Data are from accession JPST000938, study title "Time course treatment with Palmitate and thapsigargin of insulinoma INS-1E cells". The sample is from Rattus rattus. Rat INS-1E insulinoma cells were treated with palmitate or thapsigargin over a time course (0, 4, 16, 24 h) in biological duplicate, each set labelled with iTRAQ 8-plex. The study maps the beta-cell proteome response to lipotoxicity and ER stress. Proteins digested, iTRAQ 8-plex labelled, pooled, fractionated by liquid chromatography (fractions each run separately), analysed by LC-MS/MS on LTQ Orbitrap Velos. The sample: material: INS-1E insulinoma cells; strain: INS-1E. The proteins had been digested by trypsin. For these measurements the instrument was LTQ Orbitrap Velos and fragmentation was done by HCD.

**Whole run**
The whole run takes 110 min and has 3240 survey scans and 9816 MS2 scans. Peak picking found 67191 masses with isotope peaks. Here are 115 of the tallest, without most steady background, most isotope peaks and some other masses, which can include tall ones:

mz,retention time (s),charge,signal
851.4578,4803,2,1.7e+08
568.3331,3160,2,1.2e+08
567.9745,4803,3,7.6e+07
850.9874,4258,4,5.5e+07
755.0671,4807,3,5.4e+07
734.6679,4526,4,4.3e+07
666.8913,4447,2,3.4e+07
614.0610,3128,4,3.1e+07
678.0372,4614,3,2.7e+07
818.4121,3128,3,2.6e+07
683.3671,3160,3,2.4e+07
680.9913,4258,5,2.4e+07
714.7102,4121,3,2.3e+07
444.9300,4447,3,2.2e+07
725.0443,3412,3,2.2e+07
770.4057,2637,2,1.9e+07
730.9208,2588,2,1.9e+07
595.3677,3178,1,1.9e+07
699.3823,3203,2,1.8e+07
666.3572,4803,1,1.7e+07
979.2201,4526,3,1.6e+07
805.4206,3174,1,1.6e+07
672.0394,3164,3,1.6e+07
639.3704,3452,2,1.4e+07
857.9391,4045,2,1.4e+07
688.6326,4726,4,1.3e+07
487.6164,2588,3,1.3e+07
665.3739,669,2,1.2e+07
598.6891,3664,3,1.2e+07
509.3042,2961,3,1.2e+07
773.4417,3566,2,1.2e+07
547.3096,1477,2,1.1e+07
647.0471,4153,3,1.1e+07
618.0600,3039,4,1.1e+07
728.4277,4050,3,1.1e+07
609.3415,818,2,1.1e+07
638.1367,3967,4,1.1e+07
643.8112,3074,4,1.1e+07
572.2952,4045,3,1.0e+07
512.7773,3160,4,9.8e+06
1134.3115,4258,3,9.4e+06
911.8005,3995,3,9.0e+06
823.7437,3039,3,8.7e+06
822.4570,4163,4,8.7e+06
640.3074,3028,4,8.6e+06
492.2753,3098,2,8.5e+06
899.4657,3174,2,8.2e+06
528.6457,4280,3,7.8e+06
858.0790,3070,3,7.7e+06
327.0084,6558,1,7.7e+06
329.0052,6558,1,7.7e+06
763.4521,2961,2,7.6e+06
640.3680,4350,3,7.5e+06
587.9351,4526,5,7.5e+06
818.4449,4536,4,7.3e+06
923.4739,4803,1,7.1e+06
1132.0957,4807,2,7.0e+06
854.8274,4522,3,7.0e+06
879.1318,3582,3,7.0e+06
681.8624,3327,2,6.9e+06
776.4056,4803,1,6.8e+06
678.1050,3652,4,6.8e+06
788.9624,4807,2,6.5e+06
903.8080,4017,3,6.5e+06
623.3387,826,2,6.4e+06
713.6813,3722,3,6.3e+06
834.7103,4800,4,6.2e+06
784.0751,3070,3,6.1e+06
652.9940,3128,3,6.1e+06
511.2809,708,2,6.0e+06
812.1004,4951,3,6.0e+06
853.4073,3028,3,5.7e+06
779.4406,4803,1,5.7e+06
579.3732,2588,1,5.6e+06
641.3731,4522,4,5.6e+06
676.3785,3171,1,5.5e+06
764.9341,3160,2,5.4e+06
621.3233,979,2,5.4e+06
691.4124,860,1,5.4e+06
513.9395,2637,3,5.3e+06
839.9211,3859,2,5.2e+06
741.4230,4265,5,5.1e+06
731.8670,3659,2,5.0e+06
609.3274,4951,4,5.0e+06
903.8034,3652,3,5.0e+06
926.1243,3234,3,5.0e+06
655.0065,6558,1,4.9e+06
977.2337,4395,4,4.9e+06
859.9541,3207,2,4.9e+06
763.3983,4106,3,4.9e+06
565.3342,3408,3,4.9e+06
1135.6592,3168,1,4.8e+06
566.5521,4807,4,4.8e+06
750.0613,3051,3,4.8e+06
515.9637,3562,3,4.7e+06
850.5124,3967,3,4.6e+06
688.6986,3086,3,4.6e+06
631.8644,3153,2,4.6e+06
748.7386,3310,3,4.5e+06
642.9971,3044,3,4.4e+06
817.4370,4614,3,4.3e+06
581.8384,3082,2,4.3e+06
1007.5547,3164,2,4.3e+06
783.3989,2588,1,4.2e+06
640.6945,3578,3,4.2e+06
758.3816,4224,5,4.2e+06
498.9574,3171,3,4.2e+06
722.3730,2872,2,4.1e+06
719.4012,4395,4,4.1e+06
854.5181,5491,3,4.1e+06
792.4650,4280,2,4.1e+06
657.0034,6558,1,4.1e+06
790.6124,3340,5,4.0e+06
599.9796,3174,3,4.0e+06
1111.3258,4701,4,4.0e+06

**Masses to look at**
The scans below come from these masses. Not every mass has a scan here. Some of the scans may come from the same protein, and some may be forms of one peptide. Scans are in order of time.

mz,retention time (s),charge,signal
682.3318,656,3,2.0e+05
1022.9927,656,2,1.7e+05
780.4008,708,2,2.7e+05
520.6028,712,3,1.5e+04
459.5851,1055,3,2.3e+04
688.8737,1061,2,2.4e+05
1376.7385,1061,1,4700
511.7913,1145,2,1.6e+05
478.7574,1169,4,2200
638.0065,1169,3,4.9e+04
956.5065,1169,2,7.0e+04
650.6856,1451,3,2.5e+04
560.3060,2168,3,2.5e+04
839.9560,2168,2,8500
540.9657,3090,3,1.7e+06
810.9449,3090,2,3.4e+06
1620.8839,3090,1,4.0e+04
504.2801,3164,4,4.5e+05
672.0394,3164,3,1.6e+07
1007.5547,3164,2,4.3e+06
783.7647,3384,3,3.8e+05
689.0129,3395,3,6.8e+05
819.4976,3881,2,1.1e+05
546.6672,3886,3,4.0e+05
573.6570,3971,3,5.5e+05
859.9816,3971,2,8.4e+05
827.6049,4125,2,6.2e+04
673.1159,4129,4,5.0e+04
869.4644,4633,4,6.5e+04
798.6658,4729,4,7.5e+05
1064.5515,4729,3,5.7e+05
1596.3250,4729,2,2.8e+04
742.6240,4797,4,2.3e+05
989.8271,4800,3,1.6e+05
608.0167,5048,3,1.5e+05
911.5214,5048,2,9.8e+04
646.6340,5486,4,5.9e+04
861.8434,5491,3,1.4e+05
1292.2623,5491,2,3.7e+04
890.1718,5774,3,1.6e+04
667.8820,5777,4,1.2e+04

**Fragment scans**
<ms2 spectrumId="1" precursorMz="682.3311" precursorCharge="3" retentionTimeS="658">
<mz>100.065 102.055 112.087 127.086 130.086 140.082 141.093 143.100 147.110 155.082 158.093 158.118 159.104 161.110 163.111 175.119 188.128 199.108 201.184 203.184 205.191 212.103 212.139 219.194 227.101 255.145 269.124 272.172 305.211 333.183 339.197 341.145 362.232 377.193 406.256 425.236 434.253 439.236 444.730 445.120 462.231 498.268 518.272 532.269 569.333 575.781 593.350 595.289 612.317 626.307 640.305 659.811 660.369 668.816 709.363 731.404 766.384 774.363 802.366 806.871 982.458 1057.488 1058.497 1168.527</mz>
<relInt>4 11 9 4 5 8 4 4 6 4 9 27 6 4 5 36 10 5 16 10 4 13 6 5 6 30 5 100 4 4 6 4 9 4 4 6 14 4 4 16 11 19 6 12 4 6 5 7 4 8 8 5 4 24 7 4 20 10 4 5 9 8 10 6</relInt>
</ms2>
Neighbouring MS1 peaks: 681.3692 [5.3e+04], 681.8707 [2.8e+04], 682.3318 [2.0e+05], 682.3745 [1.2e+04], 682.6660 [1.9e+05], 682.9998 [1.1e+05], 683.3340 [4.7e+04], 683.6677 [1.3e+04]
What it could be:
#1 (+304.21)-ESRAEGESEGPNPEPR: 0.99
Protein: Serine and arginine rich splicing factor 4 (Srsf4, G3V798, Rattus norvegicus)
Fragment annotation: 272.172 (y2) | 175.119 (y1) | 255.145 (y2-17) | 668.816 (b10^2) | 766.384 (y7) | 498.268 (y4) | 434.253 (b1) | 212.103 (int. PN) | 532.269 (b7^2) | 102.055 (immonium E) | 774.363 (b12^2) | 982.458 (y9) | 158.093 (y1-17) | 112.087 (immonium R-17) | 640.305 (b9^2) | 709.363 (y6) | 595.289 (y5-17) | 1168.527 (y11) | 227.101 (int. PE) | 575.781 (b8^2) | 339.197 (b3^2) | 199.108 (int. PE-28) | 659.811 (b10-18^2) | 269.124 (int. GPN) | 660.369 (b3-17) | 305.211 (whole tag) | 341.145 (int. NPE) | 439.236 (b5^2) | 127.086 (int. GP-28) | 731.404 (b4-17) | 406.256 (a1) | 155.082 (int. GP) | 612.317 (y5)

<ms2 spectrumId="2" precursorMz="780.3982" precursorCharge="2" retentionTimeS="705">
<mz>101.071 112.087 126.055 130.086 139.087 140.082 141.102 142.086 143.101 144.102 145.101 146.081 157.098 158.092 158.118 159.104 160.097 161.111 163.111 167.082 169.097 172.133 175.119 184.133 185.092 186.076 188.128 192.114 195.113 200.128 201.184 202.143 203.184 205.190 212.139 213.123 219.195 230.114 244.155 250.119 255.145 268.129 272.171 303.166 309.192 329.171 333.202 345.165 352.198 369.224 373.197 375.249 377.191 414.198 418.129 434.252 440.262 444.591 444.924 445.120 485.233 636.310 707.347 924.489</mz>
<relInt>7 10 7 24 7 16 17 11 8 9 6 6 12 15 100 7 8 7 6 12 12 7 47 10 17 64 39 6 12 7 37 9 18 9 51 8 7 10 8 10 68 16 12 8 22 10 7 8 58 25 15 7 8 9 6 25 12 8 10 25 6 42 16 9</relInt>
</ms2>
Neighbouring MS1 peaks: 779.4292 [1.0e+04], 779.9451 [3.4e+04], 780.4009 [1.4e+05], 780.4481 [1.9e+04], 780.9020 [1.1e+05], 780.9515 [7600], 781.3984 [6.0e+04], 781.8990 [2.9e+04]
What it could be:
#1 (+304.21)-ESDAPSTQAPPR: 0.99
Protein: Zinc finger protein 516 (Zfp516, A0ABK0LHI7, Rattus norvegicus)
Fragment annotation: 255.145 (y2-17) | 352.198 (y3-17) | 175.119 (y1) | 636.310 (b3) | 434.252 (b1) | 369.224 (y3) | 707.347 (b4) | 158.092 (y1-17) | 440.262 (y4) | 272.171 (y2) | 112.087 (immonium R-17) | 414.198 (int. PSTQ) | 924.489 (y9) | 101.071 (immonium Q) | 485.233 (int. PSTQA)

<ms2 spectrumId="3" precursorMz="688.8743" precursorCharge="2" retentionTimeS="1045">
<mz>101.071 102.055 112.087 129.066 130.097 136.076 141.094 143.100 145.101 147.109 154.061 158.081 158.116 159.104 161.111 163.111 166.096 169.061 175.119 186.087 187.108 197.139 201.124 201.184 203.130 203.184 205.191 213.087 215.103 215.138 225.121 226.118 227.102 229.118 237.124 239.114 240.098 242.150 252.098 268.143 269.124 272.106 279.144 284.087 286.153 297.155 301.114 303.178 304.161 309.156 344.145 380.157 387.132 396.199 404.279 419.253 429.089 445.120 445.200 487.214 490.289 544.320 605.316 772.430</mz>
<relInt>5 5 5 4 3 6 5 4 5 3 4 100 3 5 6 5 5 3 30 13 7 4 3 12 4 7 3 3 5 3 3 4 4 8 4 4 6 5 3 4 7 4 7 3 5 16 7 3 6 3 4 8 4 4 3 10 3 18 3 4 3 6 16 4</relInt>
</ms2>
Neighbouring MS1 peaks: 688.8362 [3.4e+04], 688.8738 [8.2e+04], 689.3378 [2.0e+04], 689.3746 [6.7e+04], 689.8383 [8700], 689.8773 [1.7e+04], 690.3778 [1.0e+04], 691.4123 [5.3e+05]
What it could be:
#1 (+304.21)-NADVELQQR: 0.99
Protein: AP-2 complex subunit alpha-2 (Ap2a2, P18484, Rattus norvegicus)
Fragment annotation: 175.119 (y1) | 605.316 (b3) | 419.253 (b1) | 544.320 (y4) | 101.071 (immonium Q) | 112.087 (immonium R-17) | 102.055 (immonium E) | 286.153 (y2-17) | 772.430 (y6) | 303.178 (y2) | 490.289 (b2)

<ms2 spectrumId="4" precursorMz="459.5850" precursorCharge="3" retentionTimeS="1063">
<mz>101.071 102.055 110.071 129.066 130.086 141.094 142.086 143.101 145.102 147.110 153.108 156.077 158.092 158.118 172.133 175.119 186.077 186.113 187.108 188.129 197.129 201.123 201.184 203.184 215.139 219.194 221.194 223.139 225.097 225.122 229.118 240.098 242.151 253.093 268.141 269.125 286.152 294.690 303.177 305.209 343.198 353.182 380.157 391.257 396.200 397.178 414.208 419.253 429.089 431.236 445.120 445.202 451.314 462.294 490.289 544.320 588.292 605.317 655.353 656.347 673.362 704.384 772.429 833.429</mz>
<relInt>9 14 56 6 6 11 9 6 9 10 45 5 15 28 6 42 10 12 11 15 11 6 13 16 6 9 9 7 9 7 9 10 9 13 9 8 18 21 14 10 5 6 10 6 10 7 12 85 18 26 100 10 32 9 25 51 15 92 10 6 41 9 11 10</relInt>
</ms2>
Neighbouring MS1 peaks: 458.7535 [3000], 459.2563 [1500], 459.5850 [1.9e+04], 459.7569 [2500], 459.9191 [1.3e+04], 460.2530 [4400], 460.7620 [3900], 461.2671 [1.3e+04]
Same neutral mass as scan 3, in a different charge state and at about the same time. The peaks in common include scan 3's b1, b2, b3, y1, y2, y4 and y6.
What it could be:
#1 (+304.21)-NADVELQQR: 0.99
Protein: AP-2 complex subunit alpha-2 (Ap2a2, P18484, Rattus norvegicus)
Fragment annotation: 605.317 (b3) | 419.253 (b1) | 544.320 (y4) | 175.119 (y1) | 673.362 (y5) | 431.236 (y3) | 490.289 (b2) | 286.152 (y2-17) | 158.092 (y1-17) | 588.292 (b3-17) | 303.177 (y2) | 102.055 (immonium E) | 414.208 (y3-17) | 772.429 (y6) | 655.353 (y5-18) | 305.209 (whole tag) | 833.429 (b5) | 101.071 (immonium Q) | 242.151 (int. LQ) | 704.384 (b4) | 462.294 (a2) | 229.118 (int. VE) | 656.347 (y5-18+i) | 391.257 (a1) | 201.123 (int. VE-28)

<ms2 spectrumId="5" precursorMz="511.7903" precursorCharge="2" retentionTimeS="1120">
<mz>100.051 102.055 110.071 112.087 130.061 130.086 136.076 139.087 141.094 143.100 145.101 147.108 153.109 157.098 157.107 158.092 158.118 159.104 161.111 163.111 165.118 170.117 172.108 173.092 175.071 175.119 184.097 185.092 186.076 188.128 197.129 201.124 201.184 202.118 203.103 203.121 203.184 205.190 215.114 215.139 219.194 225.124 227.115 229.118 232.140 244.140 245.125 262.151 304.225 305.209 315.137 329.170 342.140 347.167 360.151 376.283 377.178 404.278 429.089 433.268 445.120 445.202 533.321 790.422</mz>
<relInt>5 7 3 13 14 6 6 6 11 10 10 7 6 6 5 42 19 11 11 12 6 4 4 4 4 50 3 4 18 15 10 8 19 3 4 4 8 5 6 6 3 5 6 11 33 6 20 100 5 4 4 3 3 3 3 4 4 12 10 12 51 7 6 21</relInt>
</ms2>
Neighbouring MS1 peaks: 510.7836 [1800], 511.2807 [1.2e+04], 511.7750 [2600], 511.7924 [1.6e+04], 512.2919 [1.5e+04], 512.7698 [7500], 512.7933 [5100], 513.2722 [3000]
What it could be: none found

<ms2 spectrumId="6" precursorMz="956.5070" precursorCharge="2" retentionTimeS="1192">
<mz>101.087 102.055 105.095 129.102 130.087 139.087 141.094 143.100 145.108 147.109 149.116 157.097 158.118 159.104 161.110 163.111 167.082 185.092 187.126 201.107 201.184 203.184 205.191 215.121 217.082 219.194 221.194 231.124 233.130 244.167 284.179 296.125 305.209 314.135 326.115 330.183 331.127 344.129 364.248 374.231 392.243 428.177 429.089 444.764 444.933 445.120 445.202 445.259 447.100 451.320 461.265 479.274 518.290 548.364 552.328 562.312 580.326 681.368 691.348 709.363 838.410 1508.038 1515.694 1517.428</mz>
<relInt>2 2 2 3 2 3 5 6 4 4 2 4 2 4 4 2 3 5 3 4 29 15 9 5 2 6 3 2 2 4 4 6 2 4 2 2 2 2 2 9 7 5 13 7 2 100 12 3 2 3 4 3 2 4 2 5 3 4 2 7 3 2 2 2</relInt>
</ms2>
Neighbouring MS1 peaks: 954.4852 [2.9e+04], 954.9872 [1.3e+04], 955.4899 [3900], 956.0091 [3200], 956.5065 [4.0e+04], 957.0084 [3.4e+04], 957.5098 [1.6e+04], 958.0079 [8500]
What it could be:
#1 (+304.21)-SSTEEPSENVPK(+304.21): 0.90
Protein: Rab proteins geranylgeranyltransferase component A 1 (Chm, P37727, Rattus norvegicus)
Fragment annotation: 392.243 (b1) | 709.363 (b4) | 562.312 (b3-18) | 548.364 (y2) | 681.368 (a4) | 461.265 (b2-18) | 479.274 (b2) | 838.410 (b5) | 451.320 (y1) | 580.326 (b3) | 102.055 (immonium E) | 364.248 (a1) | 305.209 (whole tag) | 691.348 (b4-18) | 552.328 (a3)

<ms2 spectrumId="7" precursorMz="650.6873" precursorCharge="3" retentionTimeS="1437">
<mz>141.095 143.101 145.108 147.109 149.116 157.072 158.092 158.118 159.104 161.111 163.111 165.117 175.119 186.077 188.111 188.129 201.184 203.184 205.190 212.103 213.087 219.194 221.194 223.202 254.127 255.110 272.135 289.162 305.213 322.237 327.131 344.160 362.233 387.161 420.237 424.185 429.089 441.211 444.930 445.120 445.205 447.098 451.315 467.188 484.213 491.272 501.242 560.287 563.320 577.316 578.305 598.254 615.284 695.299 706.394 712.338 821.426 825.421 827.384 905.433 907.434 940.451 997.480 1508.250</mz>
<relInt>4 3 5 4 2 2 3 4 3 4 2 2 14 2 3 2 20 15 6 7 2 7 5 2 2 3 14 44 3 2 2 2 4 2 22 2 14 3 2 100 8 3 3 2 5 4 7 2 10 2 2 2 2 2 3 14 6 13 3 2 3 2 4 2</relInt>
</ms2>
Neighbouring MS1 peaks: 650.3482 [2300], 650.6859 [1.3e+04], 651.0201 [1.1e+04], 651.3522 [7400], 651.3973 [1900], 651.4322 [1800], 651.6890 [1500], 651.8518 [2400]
What it could be:
#1 (+304.21)-DASK(+304.21)DLPNPDNR: 0.99
Protein: Transcription factor 20 (Tcf20, A0A8I5YBI4, Rattus norvegicus)
Fragment annotation: 289.162 (y2) | 420.237 (b1) | 272.135 (y2-17) | 175.119 (y1) | 712.338 (y6) | 825.421 (y7) | 563.320 (b5^2) | 501.242 (y4) | 484.213 (y4-17) | 491.272 (b2) | 158.092 (y1-17) | 706.394 (int. ASK(+304.21)D) | 305.213 (whole tag) | 598.254 (y5-17) | 327.131 (int. NPD) | 578.305 (b3) | 940.451 (y8) | 387.161 (y3-17) | 424.185 (int. PNPD) | 615.284 (y5)

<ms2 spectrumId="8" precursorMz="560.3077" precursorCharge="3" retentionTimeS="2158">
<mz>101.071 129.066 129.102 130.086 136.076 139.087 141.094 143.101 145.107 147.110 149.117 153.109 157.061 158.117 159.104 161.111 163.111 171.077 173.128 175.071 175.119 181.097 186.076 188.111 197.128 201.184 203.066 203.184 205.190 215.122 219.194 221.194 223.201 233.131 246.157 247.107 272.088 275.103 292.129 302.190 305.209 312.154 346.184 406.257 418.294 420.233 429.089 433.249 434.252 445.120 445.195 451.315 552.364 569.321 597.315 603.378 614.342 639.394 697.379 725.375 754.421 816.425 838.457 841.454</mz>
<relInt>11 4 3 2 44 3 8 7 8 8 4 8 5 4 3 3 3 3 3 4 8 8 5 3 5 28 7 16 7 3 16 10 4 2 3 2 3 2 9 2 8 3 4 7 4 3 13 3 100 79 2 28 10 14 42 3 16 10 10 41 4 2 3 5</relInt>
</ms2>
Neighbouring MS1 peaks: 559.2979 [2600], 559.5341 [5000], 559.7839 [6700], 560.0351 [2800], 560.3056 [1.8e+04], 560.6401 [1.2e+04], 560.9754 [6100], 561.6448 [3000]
What it could be:
#1 (+304.21)-EYQLSDSTK(+304.21): 0.99
Protein: Guanine nucleotide-binding protein G(q) subunit alpha (Gnaq, P82471, Rattus norvegicus)
Fragment annotation: 434.252 (b1) | 136.076 (immonium Y) | 597.315 (b2) | 725.375 (b3) | 451.315 (y1) | 569.321 (a2) | 101.071 (immonium Q) | 697.379 (a3) | 552.364 (y2) | 639.394 (y3) | 292.129 (int. YQ) | 305.209 (whole tag) | 406.257 (a1) | 203.066 (int. SD) | 841.454 (y5) | 175.071 (int. SD-28) | 754.421 (y4) | 838.457 (b4)

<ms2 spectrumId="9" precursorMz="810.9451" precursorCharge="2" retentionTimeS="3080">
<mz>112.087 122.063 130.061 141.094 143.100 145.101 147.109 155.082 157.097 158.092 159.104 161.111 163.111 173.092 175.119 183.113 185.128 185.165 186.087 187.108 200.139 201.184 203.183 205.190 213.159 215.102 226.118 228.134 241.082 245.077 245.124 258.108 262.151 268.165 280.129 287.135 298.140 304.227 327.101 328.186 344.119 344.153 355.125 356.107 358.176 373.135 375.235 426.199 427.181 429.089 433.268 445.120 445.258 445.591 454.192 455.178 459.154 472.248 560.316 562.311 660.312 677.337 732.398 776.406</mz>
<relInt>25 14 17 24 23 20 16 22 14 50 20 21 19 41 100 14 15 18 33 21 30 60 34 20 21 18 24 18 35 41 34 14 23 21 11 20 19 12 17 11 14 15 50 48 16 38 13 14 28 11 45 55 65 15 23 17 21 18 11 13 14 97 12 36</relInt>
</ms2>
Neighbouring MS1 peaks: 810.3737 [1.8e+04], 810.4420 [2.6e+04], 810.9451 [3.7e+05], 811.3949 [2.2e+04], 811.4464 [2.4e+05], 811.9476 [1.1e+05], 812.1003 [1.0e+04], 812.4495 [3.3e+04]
What it could be:
#1 (+304.21)-QEDVIATANLSR: 0.99
Protein: Talin 1 (Tln1, G3V852, Rattus norvegicus)
Fragment annotation: 175.119 (y1) | 677.337 (b3) | 158.092 (y1-17) | 433.268 (b1) | 776.406 (b4) | 245.124 (y2-17) | 112.087 (immonium R-17) | 262.151 (y2) | 287.135 (int. TAN) | 472.248 (y4-17) | 358.176 (int. ATAN) | 660.312 (b3-17) | 562.311 (b2) | 375.235 (y3) | 732.398 (y7) | 328.186 (int. DVI) | 560.316 (y5)

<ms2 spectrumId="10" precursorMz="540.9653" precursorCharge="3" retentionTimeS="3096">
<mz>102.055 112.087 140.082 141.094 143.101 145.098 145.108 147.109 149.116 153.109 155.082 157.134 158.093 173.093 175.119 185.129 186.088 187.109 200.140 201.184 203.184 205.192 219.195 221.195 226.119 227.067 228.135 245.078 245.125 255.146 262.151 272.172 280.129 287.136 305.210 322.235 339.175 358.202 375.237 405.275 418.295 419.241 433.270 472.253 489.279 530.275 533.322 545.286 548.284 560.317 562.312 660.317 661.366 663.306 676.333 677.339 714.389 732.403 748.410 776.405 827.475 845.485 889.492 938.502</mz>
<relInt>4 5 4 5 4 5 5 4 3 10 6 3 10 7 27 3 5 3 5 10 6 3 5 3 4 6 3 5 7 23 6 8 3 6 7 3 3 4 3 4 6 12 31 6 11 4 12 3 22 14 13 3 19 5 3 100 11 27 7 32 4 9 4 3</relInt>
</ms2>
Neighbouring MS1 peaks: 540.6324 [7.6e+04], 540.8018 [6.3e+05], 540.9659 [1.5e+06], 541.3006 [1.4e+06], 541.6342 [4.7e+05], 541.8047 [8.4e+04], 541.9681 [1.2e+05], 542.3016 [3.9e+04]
Same neutral mass as scan 9, at another charge and at about the same time. Shared peaks include that scan's b2, b3, b4, y1, y2, y3, y5 and y7.
What it could be:
#1 (+304.21)-QEDVIATANLSR: 0.99
Protein: Talin 1 (Tln1, G3V852, Rattus norvegicus)
Fragment annotation: 677.339 (b3) | 776.405 (b4) | 433.270 (b1) | 732.403 (y7) | 175.119 (y1) | 661.366 (y6) | 560.317 (y5) | 562.312 (b2) | 489.279 (y4) | 714.389 (y7-18) | 158.093 (y1-17) | 845.485 (y8) | 305.210 (whole tag) | 245.125 (y2-17) | 173.093 (int. AT) | 748.410 (a4) | 262.151 (y2) | 472.253 (y4-17) | 287.136 (int. TAN) | 227.067 (int. ED-18) | 155.082 (int. AT-18) | 245.078 (int. ED) | 145.098 (int. AT-28) | 200.140 (int. NL-28) | 186.088 (int. AN) | 112.087 (immonium R-17) | 889.492 (b5) | 827.475 (y8-18) | 405.275 (a1) | 102.055 (immonium E) | 358.202 (y3-17) | 375.237 (y3) | 228.135 (int. NL) | 545.286 (b2-17) | 660.317 (b3-17) | 157.134 (int. IA-28) | 185.129 (int. IA)

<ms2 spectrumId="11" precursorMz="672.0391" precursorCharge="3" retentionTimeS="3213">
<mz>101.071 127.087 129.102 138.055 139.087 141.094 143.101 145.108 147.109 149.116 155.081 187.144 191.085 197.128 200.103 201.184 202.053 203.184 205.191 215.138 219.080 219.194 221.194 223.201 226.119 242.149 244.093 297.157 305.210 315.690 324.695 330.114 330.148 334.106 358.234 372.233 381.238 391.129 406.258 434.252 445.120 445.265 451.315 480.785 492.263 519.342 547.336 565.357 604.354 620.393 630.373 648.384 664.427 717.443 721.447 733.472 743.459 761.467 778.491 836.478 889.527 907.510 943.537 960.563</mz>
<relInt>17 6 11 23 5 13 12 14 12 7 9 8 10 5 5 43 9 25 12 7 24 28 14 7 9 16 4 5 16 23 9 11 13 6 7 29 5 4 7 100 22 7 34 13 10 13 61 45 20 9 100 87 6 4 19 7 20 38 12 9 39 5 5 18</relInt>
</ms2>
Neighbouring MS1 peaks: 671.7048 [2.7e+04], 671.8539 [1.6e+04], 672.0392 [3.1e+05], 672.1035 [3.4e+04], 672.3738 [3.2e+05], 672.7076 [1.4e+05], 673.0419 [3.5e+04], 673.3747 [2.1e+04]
What it could be:
#1 (+304.21)-ELTLQAM(+15.99)ADGVNK(+304.21): 0.99
Protein: Neuroendocrine convertase 2 (Pcsk2, P28841, Rattus norvegicus)
Fragment annotation: 630.373 (b3-18) | 434.252 (b1) | 648.384 (b3) | 547.336 (b2) | 565.357 (y2) | 889.527 (b5) | 761.467 (b4) | 451.315 (y1) | 219.080 (int. AM(+15.99)) | 743.459 (b4-18) | 721.447 (y4) | 960.563 (b6) | 101.071 (immonium Q) | 305.210 (whole tag) | 242.149 (int. LQ) | 519.342 (a2) | 191.085 (int. AM(+15.99)-28) | 836.478 (y5) | 620.393 (a3) | 187.144 (int. LT-28) | 406.258 (a1) | 215.138 (int. LT) | 733.472 (a4) | 334.106 (int. M(+15.99)AD) | 664.427 (y3) | 943.537 (b6-17) | 197.128 (int. LT-18) | 200.103 (int. QA) | 907.510 (y6) | 244.093 (int. ADG) | 391.129 (int. M(+15.99)ADG)

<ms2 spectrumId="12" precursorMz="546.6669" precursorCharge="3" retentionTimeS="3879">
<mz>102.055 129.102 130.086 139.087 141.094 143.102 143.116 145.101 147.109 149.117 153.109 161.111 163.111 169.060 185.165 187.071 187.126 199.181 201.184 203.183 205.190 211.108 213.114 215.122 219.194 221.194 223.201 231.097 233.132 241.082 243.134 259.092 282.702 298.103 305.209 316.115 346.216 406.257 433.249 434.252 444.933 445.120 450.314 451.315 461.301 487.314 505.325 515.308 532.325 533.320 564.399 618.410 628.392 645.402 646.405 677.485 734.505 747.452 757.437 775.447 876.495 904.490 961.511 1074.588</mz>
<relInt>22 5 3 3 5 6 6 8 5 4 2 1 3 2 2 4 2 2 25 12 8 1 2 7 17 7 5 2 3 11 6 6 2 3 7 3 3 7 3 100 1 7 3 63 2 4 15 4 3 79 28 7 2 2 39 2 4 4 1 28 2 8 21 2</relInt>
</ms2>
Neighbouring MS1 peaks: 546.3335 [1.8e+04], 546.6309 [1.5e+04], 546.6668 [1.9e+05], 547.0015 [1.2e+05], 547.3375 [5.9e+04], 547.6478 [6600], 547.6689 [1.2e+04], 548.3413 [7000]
What it could be:
#1 (+304.21)-EVLEEGLLK(+304.21): 0.99
Protein: Myb-binding protein 1A (Mybbp1a, O35821, Rattus norvegicus)
Fragment annotation: 434.252 (b1) | 533.320 (b2) | 451.315 (y1) | 646.405 (b3) | 564.399 (y2) | 775.447 (b4) | 102.055 (immonium E) | 961.511 (b6) | 505.325 (a2) | 241.082 (int. EE-18) | 904.490 (b5) | 305.209 (whole tag) | 406.257 (a1) | 618.410 (a3) | 259.092 (int. EE) | 243.134 (int. LE) | 747.452 (a4) | 187.071 (int. EG) | 515.308 (b2-18) | 734.505 (y4) | 298.103 (int. EEG-18) | 316.115 (int. EEG) | 282.702 (y2^2) | 169.060 (int. EG-18) | 628.392 (b3-18) | 677.485 (y3) | 876.495 (a5) | 1074.588 (b7) | 231.097 (int. EE-28) | 757.437 (b4-18)

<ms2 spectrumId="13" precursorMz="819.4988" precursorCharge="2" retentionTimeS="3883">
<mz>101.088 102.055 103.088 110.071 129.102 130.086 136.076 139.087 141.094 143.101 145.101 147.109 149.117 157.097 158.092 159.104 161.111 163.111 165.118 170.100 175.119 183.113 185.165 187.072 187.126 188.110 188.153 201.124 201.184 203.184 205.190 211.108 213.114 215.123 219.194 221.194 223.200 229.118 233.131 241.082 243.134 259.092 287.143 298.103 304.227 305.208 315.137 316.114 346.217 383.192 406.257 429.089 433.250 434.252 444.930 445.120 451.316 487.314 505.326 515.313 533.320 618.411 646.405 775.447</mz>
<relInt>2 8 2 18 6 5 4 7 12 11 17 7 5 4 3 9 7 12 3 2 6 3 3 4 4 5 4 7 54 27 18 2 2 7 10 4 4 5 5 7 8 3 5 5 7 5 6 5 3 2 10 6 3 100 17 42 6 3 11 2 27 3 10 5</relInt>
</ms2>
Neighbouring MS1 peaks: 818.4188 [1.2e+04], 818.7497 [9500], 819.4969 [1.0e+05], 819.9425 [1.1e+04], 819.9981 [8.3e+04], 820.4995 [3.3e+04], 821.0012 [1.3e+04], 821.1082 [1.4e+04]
The same neutral mass as scan 12, at another charge and at about the same time. The peaks in common include scan 12's b1, b2, b3, b4 and y1.
What it could be:
#1 (+304.21)-EVLEEGLLK(+304.21): 0.99
Protein: Myb-binding protein 1A (Mybbp1a, O35821, Rattus norvegicus)
Fragment annotation: 434.252 (b1) | 533.320 (b2) | 505.326 (a2) | 646.405 (b3) | 406.257 (a1) | 102.055 (immonium E) | 451.316 (y1) | 298.103 (int. EEG-18) | 775.447 (b4) | 305.208 (whole tag) | 316.114 (int. EEG) | 618.411 (a3) | 515.313 (b2-18)

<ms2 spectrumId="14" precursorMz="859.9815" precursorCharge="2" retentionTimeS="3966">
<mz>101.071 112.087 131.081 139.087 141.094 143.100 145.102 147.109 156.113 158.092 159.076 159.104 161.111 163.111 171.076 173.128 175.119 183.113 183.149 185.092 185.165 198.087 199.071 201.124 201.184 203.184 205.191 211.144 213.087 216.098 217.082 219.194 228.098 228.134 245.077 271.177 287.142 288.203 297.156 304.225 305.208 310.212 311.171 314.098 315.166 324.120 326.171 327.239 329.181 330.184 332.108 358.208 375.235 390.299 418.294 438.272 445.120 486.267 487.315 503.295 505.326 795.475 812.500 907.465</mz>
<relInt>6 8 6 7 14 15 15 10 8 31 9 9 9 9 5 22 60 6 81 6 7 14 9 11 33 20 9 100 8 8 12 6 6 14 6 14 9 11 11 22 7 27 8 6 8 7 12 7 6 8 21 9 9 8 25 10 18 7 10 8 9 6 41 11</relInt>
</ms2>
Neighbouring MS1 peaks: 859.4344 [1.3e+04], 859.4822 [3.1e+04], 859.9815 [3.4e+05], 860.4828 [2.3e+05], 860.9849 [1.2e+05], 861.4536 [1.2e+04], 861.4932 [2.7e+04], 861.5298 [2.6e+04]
What it could be:
#1 (+304.21)-LSASEDPLVQSLR: 0.99
Protein: Lanosterol synthase (Lss, P48450, Rattus norvegicus)
Fragment annotation: 175.119 (y1) | 812.500 (y7) | 158.092 (y1-17) | 310.212 (int. PLV) | 418.294 (b1) | 332.108 (int. SED) | 271.177 (y2-17) | 326.171 (int. DPL) | 288.203 (y2) | 907.465 (b6) | 297.156 (int. VQS-18) | 487.315 (b2-18) | 438.272 (int. PLVQ) | 358.208 (y3-17) | 375.235 (y3) | 505.326 (b2) | 315.166 (int. VQS) | 112.087 (immonium R-17) | 311.171 (int. QSL-18) | 503.295 (y4) | 390.299 (a1) | 486.267 (y4-17) | 305.208 (whole tag) | 795.475 (y7-17) | 314.098 (int. SED-18) | 101.071 (immonium Q) | 329.181 (int. QSL)

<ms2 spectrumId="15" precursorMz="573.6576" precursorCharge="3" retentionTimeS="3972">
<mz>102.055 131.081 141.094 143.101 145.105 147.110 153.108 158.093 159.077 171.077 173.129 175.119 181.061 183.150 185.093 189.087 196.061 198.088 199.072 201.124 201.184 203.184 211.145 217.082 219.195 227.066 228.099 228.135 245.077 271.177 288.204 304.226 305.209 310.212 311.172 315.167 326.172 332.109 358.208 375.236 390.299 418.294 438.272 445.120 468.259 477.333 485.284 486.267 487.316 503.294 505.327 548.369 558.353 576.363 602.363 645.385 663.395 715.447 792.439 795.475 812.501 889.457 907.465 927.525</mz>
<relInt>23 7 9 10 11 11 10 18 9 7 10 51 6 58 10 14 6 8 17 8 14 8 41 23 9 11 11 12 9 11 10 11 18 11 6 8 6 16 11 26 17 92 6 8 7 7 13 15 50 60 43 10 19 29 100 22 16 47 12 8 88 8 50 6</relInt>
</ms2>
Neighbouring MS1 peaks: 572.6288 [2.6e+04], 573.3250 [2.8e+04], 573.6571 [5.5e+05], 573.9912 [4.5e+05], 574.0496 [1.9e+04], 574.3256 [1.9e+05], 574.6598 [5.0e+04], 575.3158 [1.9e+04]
Same neutral mass as scan 14, at another charge and at about the same time. Recurring here: that scan's b1, b2, b6, y1, y2, y3, y4 and y7.
What it could be:
#1 (+304.21)-LSASEDPLVQSLR: 0.99
Protein: Lanosterol synthase (Lss, P48450, Rattus norvegicus)
Fragment annotation: 602.363 (y5) | 418.294 (b1) | 812.501 (y7) | 503.294 (y4) | 183.150 (int. PL-28) | 175.119 (y1) | 487.316 (b2-18) | 907.465 (b6) | 715.447 (y6) | 505.327 (b2) | 211.145 (int. PL) | 576.363 (b3) | 375.236 (y3) | 217.082 (int. SE) | 102.055 (immonium E) | 645.385 (b4-18) | 558.353 (b3-18) | 305.209 (whole tag) | 158.093 (y1-17) | 199.072 (int. SE-18) | 390.299 (a1) | 332.109 (int. SED) | 663.395 (b4) | 486.267 (y4-17) | 189.087 (int. SE-28) | 485.284 (y4-18) | 792.439 (b5) | 228.135 (int. VQ) | 310.212 (int. PLV) | 271.177 (y2-17) | 227.066 (int. ED-18) | 358.208 (y3-17) | 173.129 (int. SL-28) | 548.369 (a3) | 288.204 (y2) | 245.077 (int. ED) | 159.077 (int. SA) | 201.124 (int. SL) | 795.475 (y7-17) | 315.167 (int. VQS) | 889.457 (b6-18) | 131.081 (int. SA-28) | 477.333 (a2) | 326.172 (int. DPL) | 438.272 (int. PLVQ) | 927.525 (y8)

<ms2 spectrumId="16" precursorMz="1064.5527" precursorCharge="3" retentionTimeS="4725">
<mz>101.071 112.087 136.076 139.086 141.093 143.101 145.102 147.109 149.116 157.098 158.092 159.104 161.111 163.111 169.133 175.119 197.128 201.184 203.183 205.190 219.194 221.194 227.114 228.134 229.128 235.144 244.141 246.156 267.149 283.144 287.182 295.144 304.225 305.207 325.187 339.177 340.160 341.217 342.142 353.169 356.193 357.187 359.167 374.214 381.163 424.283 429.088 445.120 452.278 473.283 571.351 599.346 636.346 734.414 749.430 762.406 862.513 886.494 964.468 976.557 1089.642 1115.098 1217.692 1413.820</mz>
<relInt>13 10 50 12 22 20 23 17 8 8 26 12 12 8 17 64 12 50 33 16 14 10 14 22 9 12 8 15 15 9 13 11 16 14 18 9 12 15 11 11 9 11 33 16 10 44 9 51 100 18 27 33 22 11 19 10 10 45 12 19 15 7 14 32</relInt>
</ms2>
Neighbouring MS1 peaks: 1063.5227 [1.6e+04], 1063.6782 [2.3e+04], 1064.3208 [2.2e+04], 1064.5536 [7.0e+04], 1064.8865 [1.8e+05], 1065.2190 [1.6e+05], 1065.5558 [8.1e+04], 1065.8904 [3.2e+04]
What it could be:
#1 (+304.21)-FFYSDQNVDSRDPVQLNLLYVQAR: 0.99
Protein: Talin 1 (Tln1, G3V852, Rattus norvegicus)
Fragment annotation: 452.278 (b1) | 175.119 (y1) | 136.076 (immonium Y) | 886.494 (y15^2) | 424.283 (a1) | 599.346 (b2) | 359.167 (int. DSR) | 1413.820 (y12) | 571.351 (a2) | 158.092 (y1-17) | 228.134 (int. VQ) | 636.346 (y5) | 976.557 (y8) | 749.430 (y6) | 473.283 (y4) | 325.187 (int. PVQ) | 169.133 (int. PV-28) | 374.214 (y3) | 341.217 (int. VQL) | 246.156 (y2) | 1089.642 (y9) | 305.207 (whole tag) | 1217.692 (y10) | 101.071 (immonium Q) | 964.468 (b5) | 197.128 (int. PV) | 734.414 (a3) | 357.187 (y3-17) | 862.513 (y7) | 762.406 (b3) | 112.087 (immonium R-17) | 229.128 (y2-17) | 356.193 (int. QLN) | 244.141 (int. SR)

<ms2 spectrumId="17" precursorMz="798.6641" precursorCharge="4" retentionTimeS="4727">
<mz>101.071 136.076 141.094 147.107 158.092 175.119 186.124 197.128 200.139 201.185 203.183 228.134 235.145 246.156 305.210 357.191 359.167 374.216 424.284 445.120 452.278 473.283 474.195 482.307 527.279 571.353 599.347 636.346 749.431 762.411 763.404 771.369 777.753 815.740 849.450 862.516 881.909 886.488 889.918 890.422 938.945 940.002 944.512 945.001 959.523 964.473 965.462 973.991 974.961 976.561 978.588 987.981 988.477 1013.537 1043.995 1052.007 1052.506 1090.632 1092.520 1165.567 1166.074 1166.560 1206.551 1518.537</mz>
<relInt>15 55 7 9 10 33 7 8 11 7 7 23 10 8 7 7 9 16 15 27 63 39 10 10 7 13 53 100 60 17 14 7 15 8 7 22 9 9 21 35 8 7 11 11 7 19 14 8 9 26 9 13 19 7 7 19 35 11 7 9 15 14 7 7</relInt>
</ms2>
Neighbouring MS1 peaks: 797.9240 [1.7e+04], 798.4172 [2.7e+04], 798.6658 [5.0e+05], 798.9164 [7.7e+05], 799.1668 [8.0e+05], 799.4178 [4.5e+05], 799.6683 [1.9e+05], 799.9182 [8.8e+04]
Same neutral mass as scan 16, at another charge and at about the same time. Recurring here: that scan's y2, y3, y4, y5, y6, y7, y8 and y15^2.
What it could be:
#1 (+304.21)-FFYSDQNVDSRDPVQLNLLYVQAR: 0.99
Protein: Talin 1 (Tln1, G3V852, Rattus norvegicus)
Fragment annotation: 636.346 (y5) | 452.278 (b1) | 749.431 (y6) | 136.076 (immonium Y) | 599.347 (b2) | 473.283 (y4) | 1052.506 (b15^2+i) | 890.422 (b12^2+i) | 175.119 (y1) | 976.561 (y8) | 228.134 (int. VQ) | 862.516 (y7) | 889.918 (b12^2) | 964.473 (b5) | 1052.007 (b15^2) | 988.477 (b14^2+i) | 762.411 (b3) | 374.216 (y3) | 424.284 (a1) | 1166.074 (b17^2+i) | 101.071 (immonium Q) | 763.404 (b3+i) | 1166.560 (b17^2+2i) | 965.462 (b5+i) | 571.353 (a2) | 987.981 (b14^2) | 200.139 (int. VQ-28) | 158.092 (y1-17) | 474.195 (int. DSRD) | 886.488 (y15^2) | 359.167 (int. DSR) | 1165.567 (b17^2) | 246.156 (y2) | 197.128 (int. PV) | 305.210 (whole tag) | 849.450 (b4) | 1092.520 (b6) | 357.191 (y3-17) | 959.523 (y8-17)

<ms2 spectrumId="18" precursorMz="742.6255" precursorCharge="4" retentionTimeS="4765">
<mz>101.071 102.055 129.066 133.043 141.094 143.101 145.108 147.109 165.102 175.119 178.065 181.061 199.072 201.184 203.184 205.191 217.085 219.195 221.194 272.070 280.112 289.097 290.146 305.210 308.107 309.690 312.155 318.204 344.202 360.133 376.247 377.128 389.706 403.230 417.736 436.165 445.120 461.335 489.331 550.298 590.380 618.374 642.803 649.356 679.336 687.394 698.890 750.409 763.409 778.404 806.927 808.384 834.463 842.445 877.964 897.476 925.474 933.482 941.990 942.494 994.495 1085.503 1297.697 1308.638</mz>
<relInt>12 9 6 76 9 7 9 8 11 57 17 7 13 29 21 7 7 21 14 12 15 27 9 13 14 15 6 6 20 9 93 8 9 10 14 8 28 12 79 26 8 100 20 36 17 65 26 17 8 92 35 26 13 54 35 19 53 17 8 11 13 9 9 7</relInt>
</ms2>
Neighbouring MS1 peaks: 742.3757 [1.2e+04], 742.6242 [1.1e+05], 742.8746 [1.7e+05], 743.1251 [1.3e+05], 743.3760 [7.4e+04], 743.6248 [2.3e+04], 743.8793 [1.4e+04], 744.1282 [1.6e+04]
What it could be:
#1 (+304.21)-ALEC(+57.02)FC(+57.02)QAASEVGK(+304.21)EEFLDR: 0.99
Protein: Nucleoporin 160 (Nup160, A0A8I5ZXX5, Rattus norvegicus)
Fragment annotation: 618.374 (b3) | 376.247 (b1) | 778.404 (b4) | 489.331 (b2) | 133.043 (immonium C(cam)) | 175.119 (y1) | 842.445 (y12^2) | 925.474 (b5) | 649.356 (y8^2) | 806.927 (y11^2) | 877.964 (y13^2) | 289.097 (int. C(+57.02)Q) | 808.384 (y6) | 698.890 (y9^2) | 550.298 (y4) | 897.476 (a5) | 933.482 (y14-17^2) | 750.409 (a4) | 679.336 (y5) | 280.112 (int. C(+57.02)F-28) | 308.107 (int. C(+57.02)F) | 305.210 (whole tag) | 199.072 (int. SE-18) | 461.335 (a2) | 101.071 (immonium Q) | 942.494 (y14^2+i) | 403.230 (y3) | 102.055 (immonium E) | 1085.503 (b6) | 290.146 (y2) | 1297.697 (y8) | 360.133 (int. C(+57.02)QA) | 590.380 (a3) | 941.990 (y14^2) | 763.409 (y10^2) | 436.165 (int. FC(+57.02)Q) | 217.085 (int. SE)

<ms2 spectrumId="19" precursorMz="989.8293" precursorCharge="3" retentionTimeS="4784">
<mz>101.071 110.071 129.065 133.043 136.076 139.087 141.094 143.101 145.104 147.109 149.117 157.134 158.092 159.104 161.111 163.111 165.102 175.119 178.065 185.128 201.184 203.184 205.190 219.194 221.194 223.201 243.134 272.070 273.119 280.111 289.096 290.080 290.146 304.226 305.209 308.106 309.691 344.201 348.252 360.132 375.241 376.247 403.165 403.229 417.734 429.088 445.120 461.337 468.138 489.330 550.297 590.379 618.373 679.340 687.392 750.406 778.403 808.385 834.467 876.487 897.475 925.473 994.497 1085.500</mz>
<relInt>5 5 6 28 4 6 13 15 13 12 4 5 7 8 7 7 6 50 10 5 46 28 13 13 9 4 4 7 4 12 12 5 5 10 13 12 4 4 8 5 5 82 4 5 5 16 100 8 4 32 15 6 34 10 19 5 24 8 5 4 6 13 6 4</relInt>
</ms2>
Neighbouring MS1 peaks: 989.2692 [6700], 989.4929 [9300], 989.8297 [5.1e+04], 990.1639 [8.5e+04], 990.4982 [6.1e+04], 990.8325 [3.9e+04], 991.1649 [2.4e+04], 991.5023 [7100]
The same neutral mass as scan 18, in a different charge state and at about the same time. Recurring here: scan 18's b5, b6, y1, y2, y3, y4, y5 and y6.
What it could be:
#1 (+304.21)-ALEC(+57.02)FC(+57.02)QAASEVGK(+304.21)EEFLDR: 0.99
Protein: Nucleoporin 160 (Nup160, A0A8I5ZXX5, Rattus norvegicus)
Fragment annotation: 376.247 (b1) | 175.119 (y1) | 618.373 (b3) | 489.330 (b2) | 133.043 (immonium C(cam)) | 778.403 (b4) | 550.297 (y4) | 925.473 (b5) | 305.209 (whole tag) | 679.340 (y5) | 461.337 (a2) | 348.252 (a1) | 808.385 (y6) | 158.092 (y1-17) | 590.379 (a3) | 897.475 (a5) | 101.071 (immonium Q) | 360.132 (int. C(+57.02)QA) | 750.406 (a4) | 403.229 (y3) | 290.146 (y2) | 403.165 (int. LEC(+57.02)) | 273.119 (y2-17) | 468.138 (int. C(+57.02)FC(+57.02)) | 1085.500 (b6)

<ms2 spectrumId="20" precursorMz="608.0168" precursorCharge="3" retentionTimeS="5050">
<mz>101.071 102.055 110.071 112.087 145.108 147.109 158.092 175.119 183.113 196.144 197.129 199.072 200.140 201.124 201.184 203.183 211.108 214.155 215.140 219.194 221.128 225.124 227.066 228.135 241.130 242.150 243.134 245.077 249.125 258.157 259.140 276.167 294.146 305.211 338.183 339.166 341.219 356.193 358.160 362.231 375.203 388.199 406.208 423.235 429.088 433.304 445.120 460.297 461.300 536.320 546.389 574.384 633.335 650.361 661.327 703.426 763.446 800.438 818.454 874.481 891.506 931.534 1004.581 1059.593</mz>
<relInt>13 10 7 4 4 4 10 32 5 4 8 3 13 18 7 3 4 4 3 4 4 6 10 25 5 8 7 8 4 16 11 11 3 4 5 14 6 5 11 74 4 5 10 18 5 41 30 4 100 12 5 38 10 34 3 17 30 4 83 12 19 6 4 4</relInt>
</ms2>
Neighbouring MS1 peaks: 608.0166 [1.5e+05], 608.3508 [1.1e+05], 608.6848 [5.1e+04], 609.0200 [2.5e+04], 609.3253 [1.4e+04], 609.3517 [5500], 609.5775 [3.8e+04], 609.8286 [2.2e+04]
What it could be:
#1 (+304.21)-GVLEDIQLNLFTR: 0.99
Protein: Bifunctional glutamate/proline--tRNA ligase (Eprs1, A0A8I6GJ92, Rattus norvegicus)
Fragment annotation: 461.300 (b2) | 818.454 (b5) | 362.231 (b1) | 433.304 (a2) | 574.384 (b3) | 650.361 (y5) | 175.119 (y1) | 763.446 (y6) | 228.135 (int. LN) | 891.506 (y7) | 423.235 (y3) | 703.426 (b4) | 258.157 (y2-18) | 101.071 (immonium Q) | 200.140 (int. LN-28) | 536.320 (y4) | 874.481 (y7-17) | 276.167 (y2) | 259.140 (y2-17) | 358.160 (int. LED) | 102.055 (immonium E) | 406.208 (y3-17) | 158.092 (y1-17) | 227.066 (int. ED-18) | 633.335 (y5-17) | 242.150 (int. IQ) | 245.077 (int. ED) | 243.134 (int. LE) | 341.219 (int. LNL) | 225.124 (int. LE-18) | 931.534 (b6) | 546.389 (a3) | 356.193 (int. QLN) | 249.125 (int. FT) | 375.203 (int. NLF) | 214.155 (int. IQ-28) | 1059.593 (b7) | 112.087 (immonium R-17) | 221.128 (int. FT-28) | 305.211 (whole tag) | 1004.581 (y8) | 800.438 (b5-18) | 215.140 (int. LE-28)

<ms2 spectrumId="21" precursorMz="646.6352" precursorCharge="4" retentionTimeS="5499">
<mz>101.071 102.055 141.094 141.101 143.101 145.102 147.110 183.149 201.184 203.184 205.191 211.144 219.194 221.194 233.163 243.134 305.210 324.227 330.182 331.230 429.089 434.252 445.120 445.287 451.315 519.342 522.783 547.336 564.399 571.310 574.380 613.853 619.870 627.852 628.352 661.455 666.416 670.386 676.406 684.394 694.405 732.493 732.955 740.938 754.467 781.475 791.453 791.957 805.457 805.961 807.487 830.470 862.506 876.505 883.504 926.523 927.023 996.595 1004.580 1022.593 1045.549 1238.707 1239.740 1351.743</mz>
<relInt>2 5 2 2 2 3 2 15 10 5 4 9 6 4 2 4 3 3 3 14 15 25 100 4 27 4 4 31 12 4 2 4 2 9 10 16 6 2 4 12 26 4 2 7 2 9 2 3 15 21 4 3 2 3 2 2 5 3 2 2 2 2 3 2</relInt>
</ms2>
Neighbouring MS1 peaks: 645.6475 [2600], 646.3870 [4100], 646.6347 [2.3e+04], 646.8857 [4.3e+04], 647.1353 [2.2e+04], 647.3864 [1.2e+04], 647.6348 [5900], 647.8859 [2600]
What it could be:
#1 (+304.21)-EIFLSQPILLELEAPLK(+304.21) with a sodium ion in place of a proton (+21.982 Da); the site is not settled: 0.90
Protein: Serine/threonine-protein phosphatase PP1-alpha catalytic subunit (Ppp1ca, P62138, Rattus norvegicus) (or a close relative)
Fragment annotation: 547.336 (b2) | 451.315 (y1) | 694.405 (b3) | 434.252 (b1) | 661.455 (y3) | 331.230 (y3^2) | 564.399 (y2) | 781.475 (y11^2) | 666.416 (a3) | 102.055 (immonium E) | 676.406 (y9^2) | 519.342 (a2) | 807.487 (b4) | 732.493 (y4) | 876.505 (b5-18) | 305.210 (whole tag) | 324.227 (int. PIL) | 996.595 (y6) | 883.504 (y5) | 732.955 (y10^2) | 1238.707 (y8) | 619.870 (y8^2) | 101.071 (immonium Q) | 1004.580 (b6-18) | 1022.593 (b6)

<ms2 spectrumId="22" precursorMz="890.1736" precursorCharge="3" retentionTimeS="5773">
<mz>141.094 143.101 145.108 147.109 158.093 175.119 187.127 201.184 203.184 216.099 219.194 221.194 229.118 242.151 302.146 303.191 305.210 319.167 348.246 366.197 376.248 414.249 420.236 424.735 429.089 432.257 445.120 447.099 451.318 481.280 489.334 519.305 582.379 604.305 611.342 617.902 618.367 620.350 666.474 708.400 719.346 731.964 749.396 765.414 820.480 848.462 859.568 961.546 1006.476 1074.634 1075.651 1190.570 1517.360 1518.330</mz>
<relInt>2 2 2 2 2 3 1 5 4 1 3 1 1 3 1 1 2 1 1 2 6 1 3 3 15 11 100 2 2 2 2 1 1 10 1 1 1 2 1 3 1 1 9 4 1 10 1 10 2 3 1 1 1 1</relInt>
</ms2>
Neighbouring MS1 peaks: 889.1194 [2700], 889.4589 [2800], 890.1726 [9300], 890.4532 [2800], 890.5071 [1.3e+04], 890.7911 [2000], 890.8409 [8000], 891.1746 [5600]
What it could be:
#1 (+304.21)-DVTEVLILQLFSQIGPC(+57.02)K(+304.21): 0.99
Protein: Nucleolysin TIAR (Tial1, A0A9K3Y710, Rattus norvegicus)
Fragment annotation: 848.462 (b5) | 961.546 (b6) | 749.396 (b4) | 765.414 (y4) | 420.236 (b1) | 708.400 (y3) | 1074.634 (b7) | 451.318 (y1) | 305.210 (whole tag) | 620.350 (b3) | 1075.651 (b7+i) | 611.342 (y2) | 519.305 (b2)

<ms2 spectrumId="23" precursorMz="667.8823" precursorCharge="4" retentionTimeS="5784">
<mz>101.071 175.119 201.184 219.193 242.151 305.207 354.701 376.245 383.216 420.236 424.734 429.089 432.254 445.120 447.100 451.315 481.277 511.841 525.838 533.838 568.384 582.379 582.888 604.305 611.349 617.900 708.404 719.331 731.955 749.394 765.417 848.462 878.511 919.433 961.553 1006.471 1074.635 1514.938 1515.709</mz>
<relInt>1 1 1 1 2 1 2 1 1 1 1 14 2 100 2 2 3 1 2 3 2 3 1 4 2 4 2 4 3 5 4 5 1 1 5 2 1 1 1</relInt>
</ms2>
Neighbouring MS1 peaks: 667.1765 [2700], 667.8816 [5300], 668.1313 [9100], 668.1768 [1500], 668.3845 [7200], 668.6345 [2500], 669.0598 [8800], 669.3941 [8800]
The same neutral mass as scan 22, in a different charge state and at about the same time. Shared peaks include scan 22's b4, b5, b6, b7, y1, y2, y3 and y4.
What it could be:
#1 (+304.21)-DVTEVLILQLFSQIGPC(+57.02)K(+304.21): 0.99
Protein: Nucleolysin TIAR (Tial1, A0A9K3Y710, Rattus norvegicus)
Fragment annotation: 961.553 (b6) | 848.462 (b5) | 749.394 (b4) | 765.417 (y4) | 354.701 (y3^2) | 451.315 (y1) | 708.404 (y3) | 611.349 (y2) | 420.236 (b1) | 1074.635 (b7) | 383.216 (y4^2) | 878.511 (y5) | 101.071 (immonium Q) | 305.207 (whole tag)

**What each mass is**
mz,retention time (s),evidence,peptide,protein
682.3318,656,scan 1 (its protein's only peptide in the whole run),(+304.21)-ESRAEGESEGPNPEPR,Srsf4 (rests on one peptide)
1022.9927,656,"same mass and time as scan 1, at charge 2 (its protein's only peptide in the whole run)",(+304.21)-ESRAEGESEGPNPEPR,Srsf4 (rests on one peptide)
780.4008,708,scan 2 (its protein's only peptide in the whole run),(+304.21)-ESDAPSTQAPPR,Zfp516 (rests on one peptide)
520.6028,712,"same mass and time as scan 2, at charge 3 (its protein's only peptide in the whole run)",(+304.21)-ESDAPSTQAPPR,Zfp516 (rests on one peptide)
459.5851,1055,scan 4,(+304.21)-NADVELQQR,Ap2a2
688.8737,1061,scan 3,(+304.21)-NADVELQQR,Ap2a2
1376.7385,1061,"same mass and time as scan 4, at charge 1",(+304.21)-NADVELQQR,Ap2a2
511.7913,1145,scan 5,unknown,-
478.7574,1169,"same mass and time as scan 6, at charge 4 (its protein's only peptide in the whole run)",(+304.21)-SSTEEPSENVPK(+304.21),Chm (rests on one peptide)
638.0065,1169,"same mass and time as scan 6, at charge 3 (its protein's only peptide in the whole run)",(+304.21)-SSTEEPSENVPK(+304.21),Chm (rests on one peptide)
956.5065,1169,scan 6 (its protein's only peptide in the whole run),(+304.21)-SSTEEPSENVPK(+304.21),Chm (rests on one peptide)
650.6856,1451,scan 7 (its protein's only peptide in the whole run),(+304.21)-DASK(+304.21)DLPNPDNR,Tcf20 (rests on one peptide)
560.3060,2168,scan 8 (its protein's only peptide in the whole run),(+304.21)-EYQLSDSTK(+304.21),Gnaq (rests on one peptide)
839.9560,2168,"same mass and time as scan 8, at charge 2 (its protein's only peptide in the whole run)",(+304.21)-EYQLSDSTK(+304.21),Gnaq (rests on one peptide)
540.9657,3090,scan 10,(+304.21)-QEDVIATANLSR,Tln1
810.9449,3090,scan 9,(+304.21)-QEDVIATANLSR,Tln1
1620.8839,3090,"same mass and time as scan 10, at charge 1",(+304.21)-QEDVIATANLSR,Tln1
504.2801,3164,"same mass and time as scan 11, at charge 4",(+304.21)-ELTLQAM(+15.99)ADGVNK(+304.21),Pcsk2
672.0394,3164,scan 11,(+304.21)-ELTLQAM(+15.99)ADGVNK(+304.21),Pcsk2
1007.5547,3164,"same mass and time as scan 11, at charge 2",(+304.21)-ELTLQAM(+15.99)ADGVNK(+304.21),Pcsk2
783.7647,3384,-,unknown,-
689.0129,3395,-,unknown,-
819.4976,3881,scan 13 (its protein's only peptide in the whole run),(+304.21)-EVLEEGLLK(+304.21),Mybbp1a (rests on one peptide)
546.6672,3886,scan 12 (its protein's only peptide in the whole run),(+304.21)-EVLEEGLLK(+304.21),Mybbp1a (rests on one peptide)
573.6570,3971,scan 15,(+304.21)-LSASEDPLVQSLR,Lss
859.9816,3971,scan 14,(+304.21)-LSASEDPLVQSLR,Lss
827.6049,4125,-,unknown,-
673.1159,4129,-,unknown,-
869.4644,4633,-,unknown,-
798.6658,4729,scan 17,(+304.21)-FFYSDQNVDSRDPVQLNLLYVQAR,Tln1
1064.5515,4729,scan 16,(+304.21)-FFYSDQNVDSRDPVQLNLLYVQAR,Tln1
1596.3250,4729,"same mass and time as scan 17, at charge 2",(+304.21)-FFYSDQNVDSRDPVQLNLLYVQAR,Tln1
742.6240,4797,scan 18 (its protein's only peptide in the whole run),(+304.21)-ALEC(+57.02)FC(+57.02)QAASEVGK(+304.21)EEFLDR,Nup160 (rests on one peptide)
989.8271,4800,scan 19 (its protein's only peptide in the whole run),(+304.21)-ALEC(+57.02)FC(+57.02)QAASEVGK(+304.21)EEFLDR,Nup160 (rests on one peptide)
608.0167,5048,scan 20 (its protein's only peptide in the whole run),(+304.21)-GVLEDIQLNLFTR,Eprs1 (rests on one peptide)
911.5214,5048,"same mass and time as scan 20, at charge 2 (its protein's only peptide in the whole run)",(+304.21)-GVLEDIQLNLFTR,Eprs1 (rests on one peptide)
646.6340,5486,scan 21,"(+304.21)-EIFLSQPILLELEAPLK(+304.21), carrying a sodium ion in place of a proton (+21.982 Da) at an undetermined site",Ppp1ca (or a close relative)
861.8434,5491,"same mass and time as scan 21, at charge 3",(+304.21)-EIFLSQPILLELEAPLK(+304.21) + a sodium ion in place of a proton (+21.982 Da) (site open),Ppp1ca (or a close relative)
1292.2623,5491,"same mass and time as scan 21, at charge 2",(+304.21)-EIFLSQPILLELEAPLK(+304.21) + a sodium ion in place of a proton (+21.982 Da) (site open),Ppp1ca (or a close relative)
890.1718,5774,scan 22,(+304.21)-DVTEVLILQLFSQIGPC(+57.02)K(+304.21),Tial1
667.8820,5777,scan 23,(+304.21)-DVTEVLILQLFSQIGPC(+57.02)K(+304.21),Tial1

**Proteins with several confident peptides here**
- Scans 9, 10, 16 and 17: 2 peptides of Talin 1 (Tln1, G3V852, Rattus norvegicus). These scans cover residues 197-220 and 2247-2258 of its 2590 residues.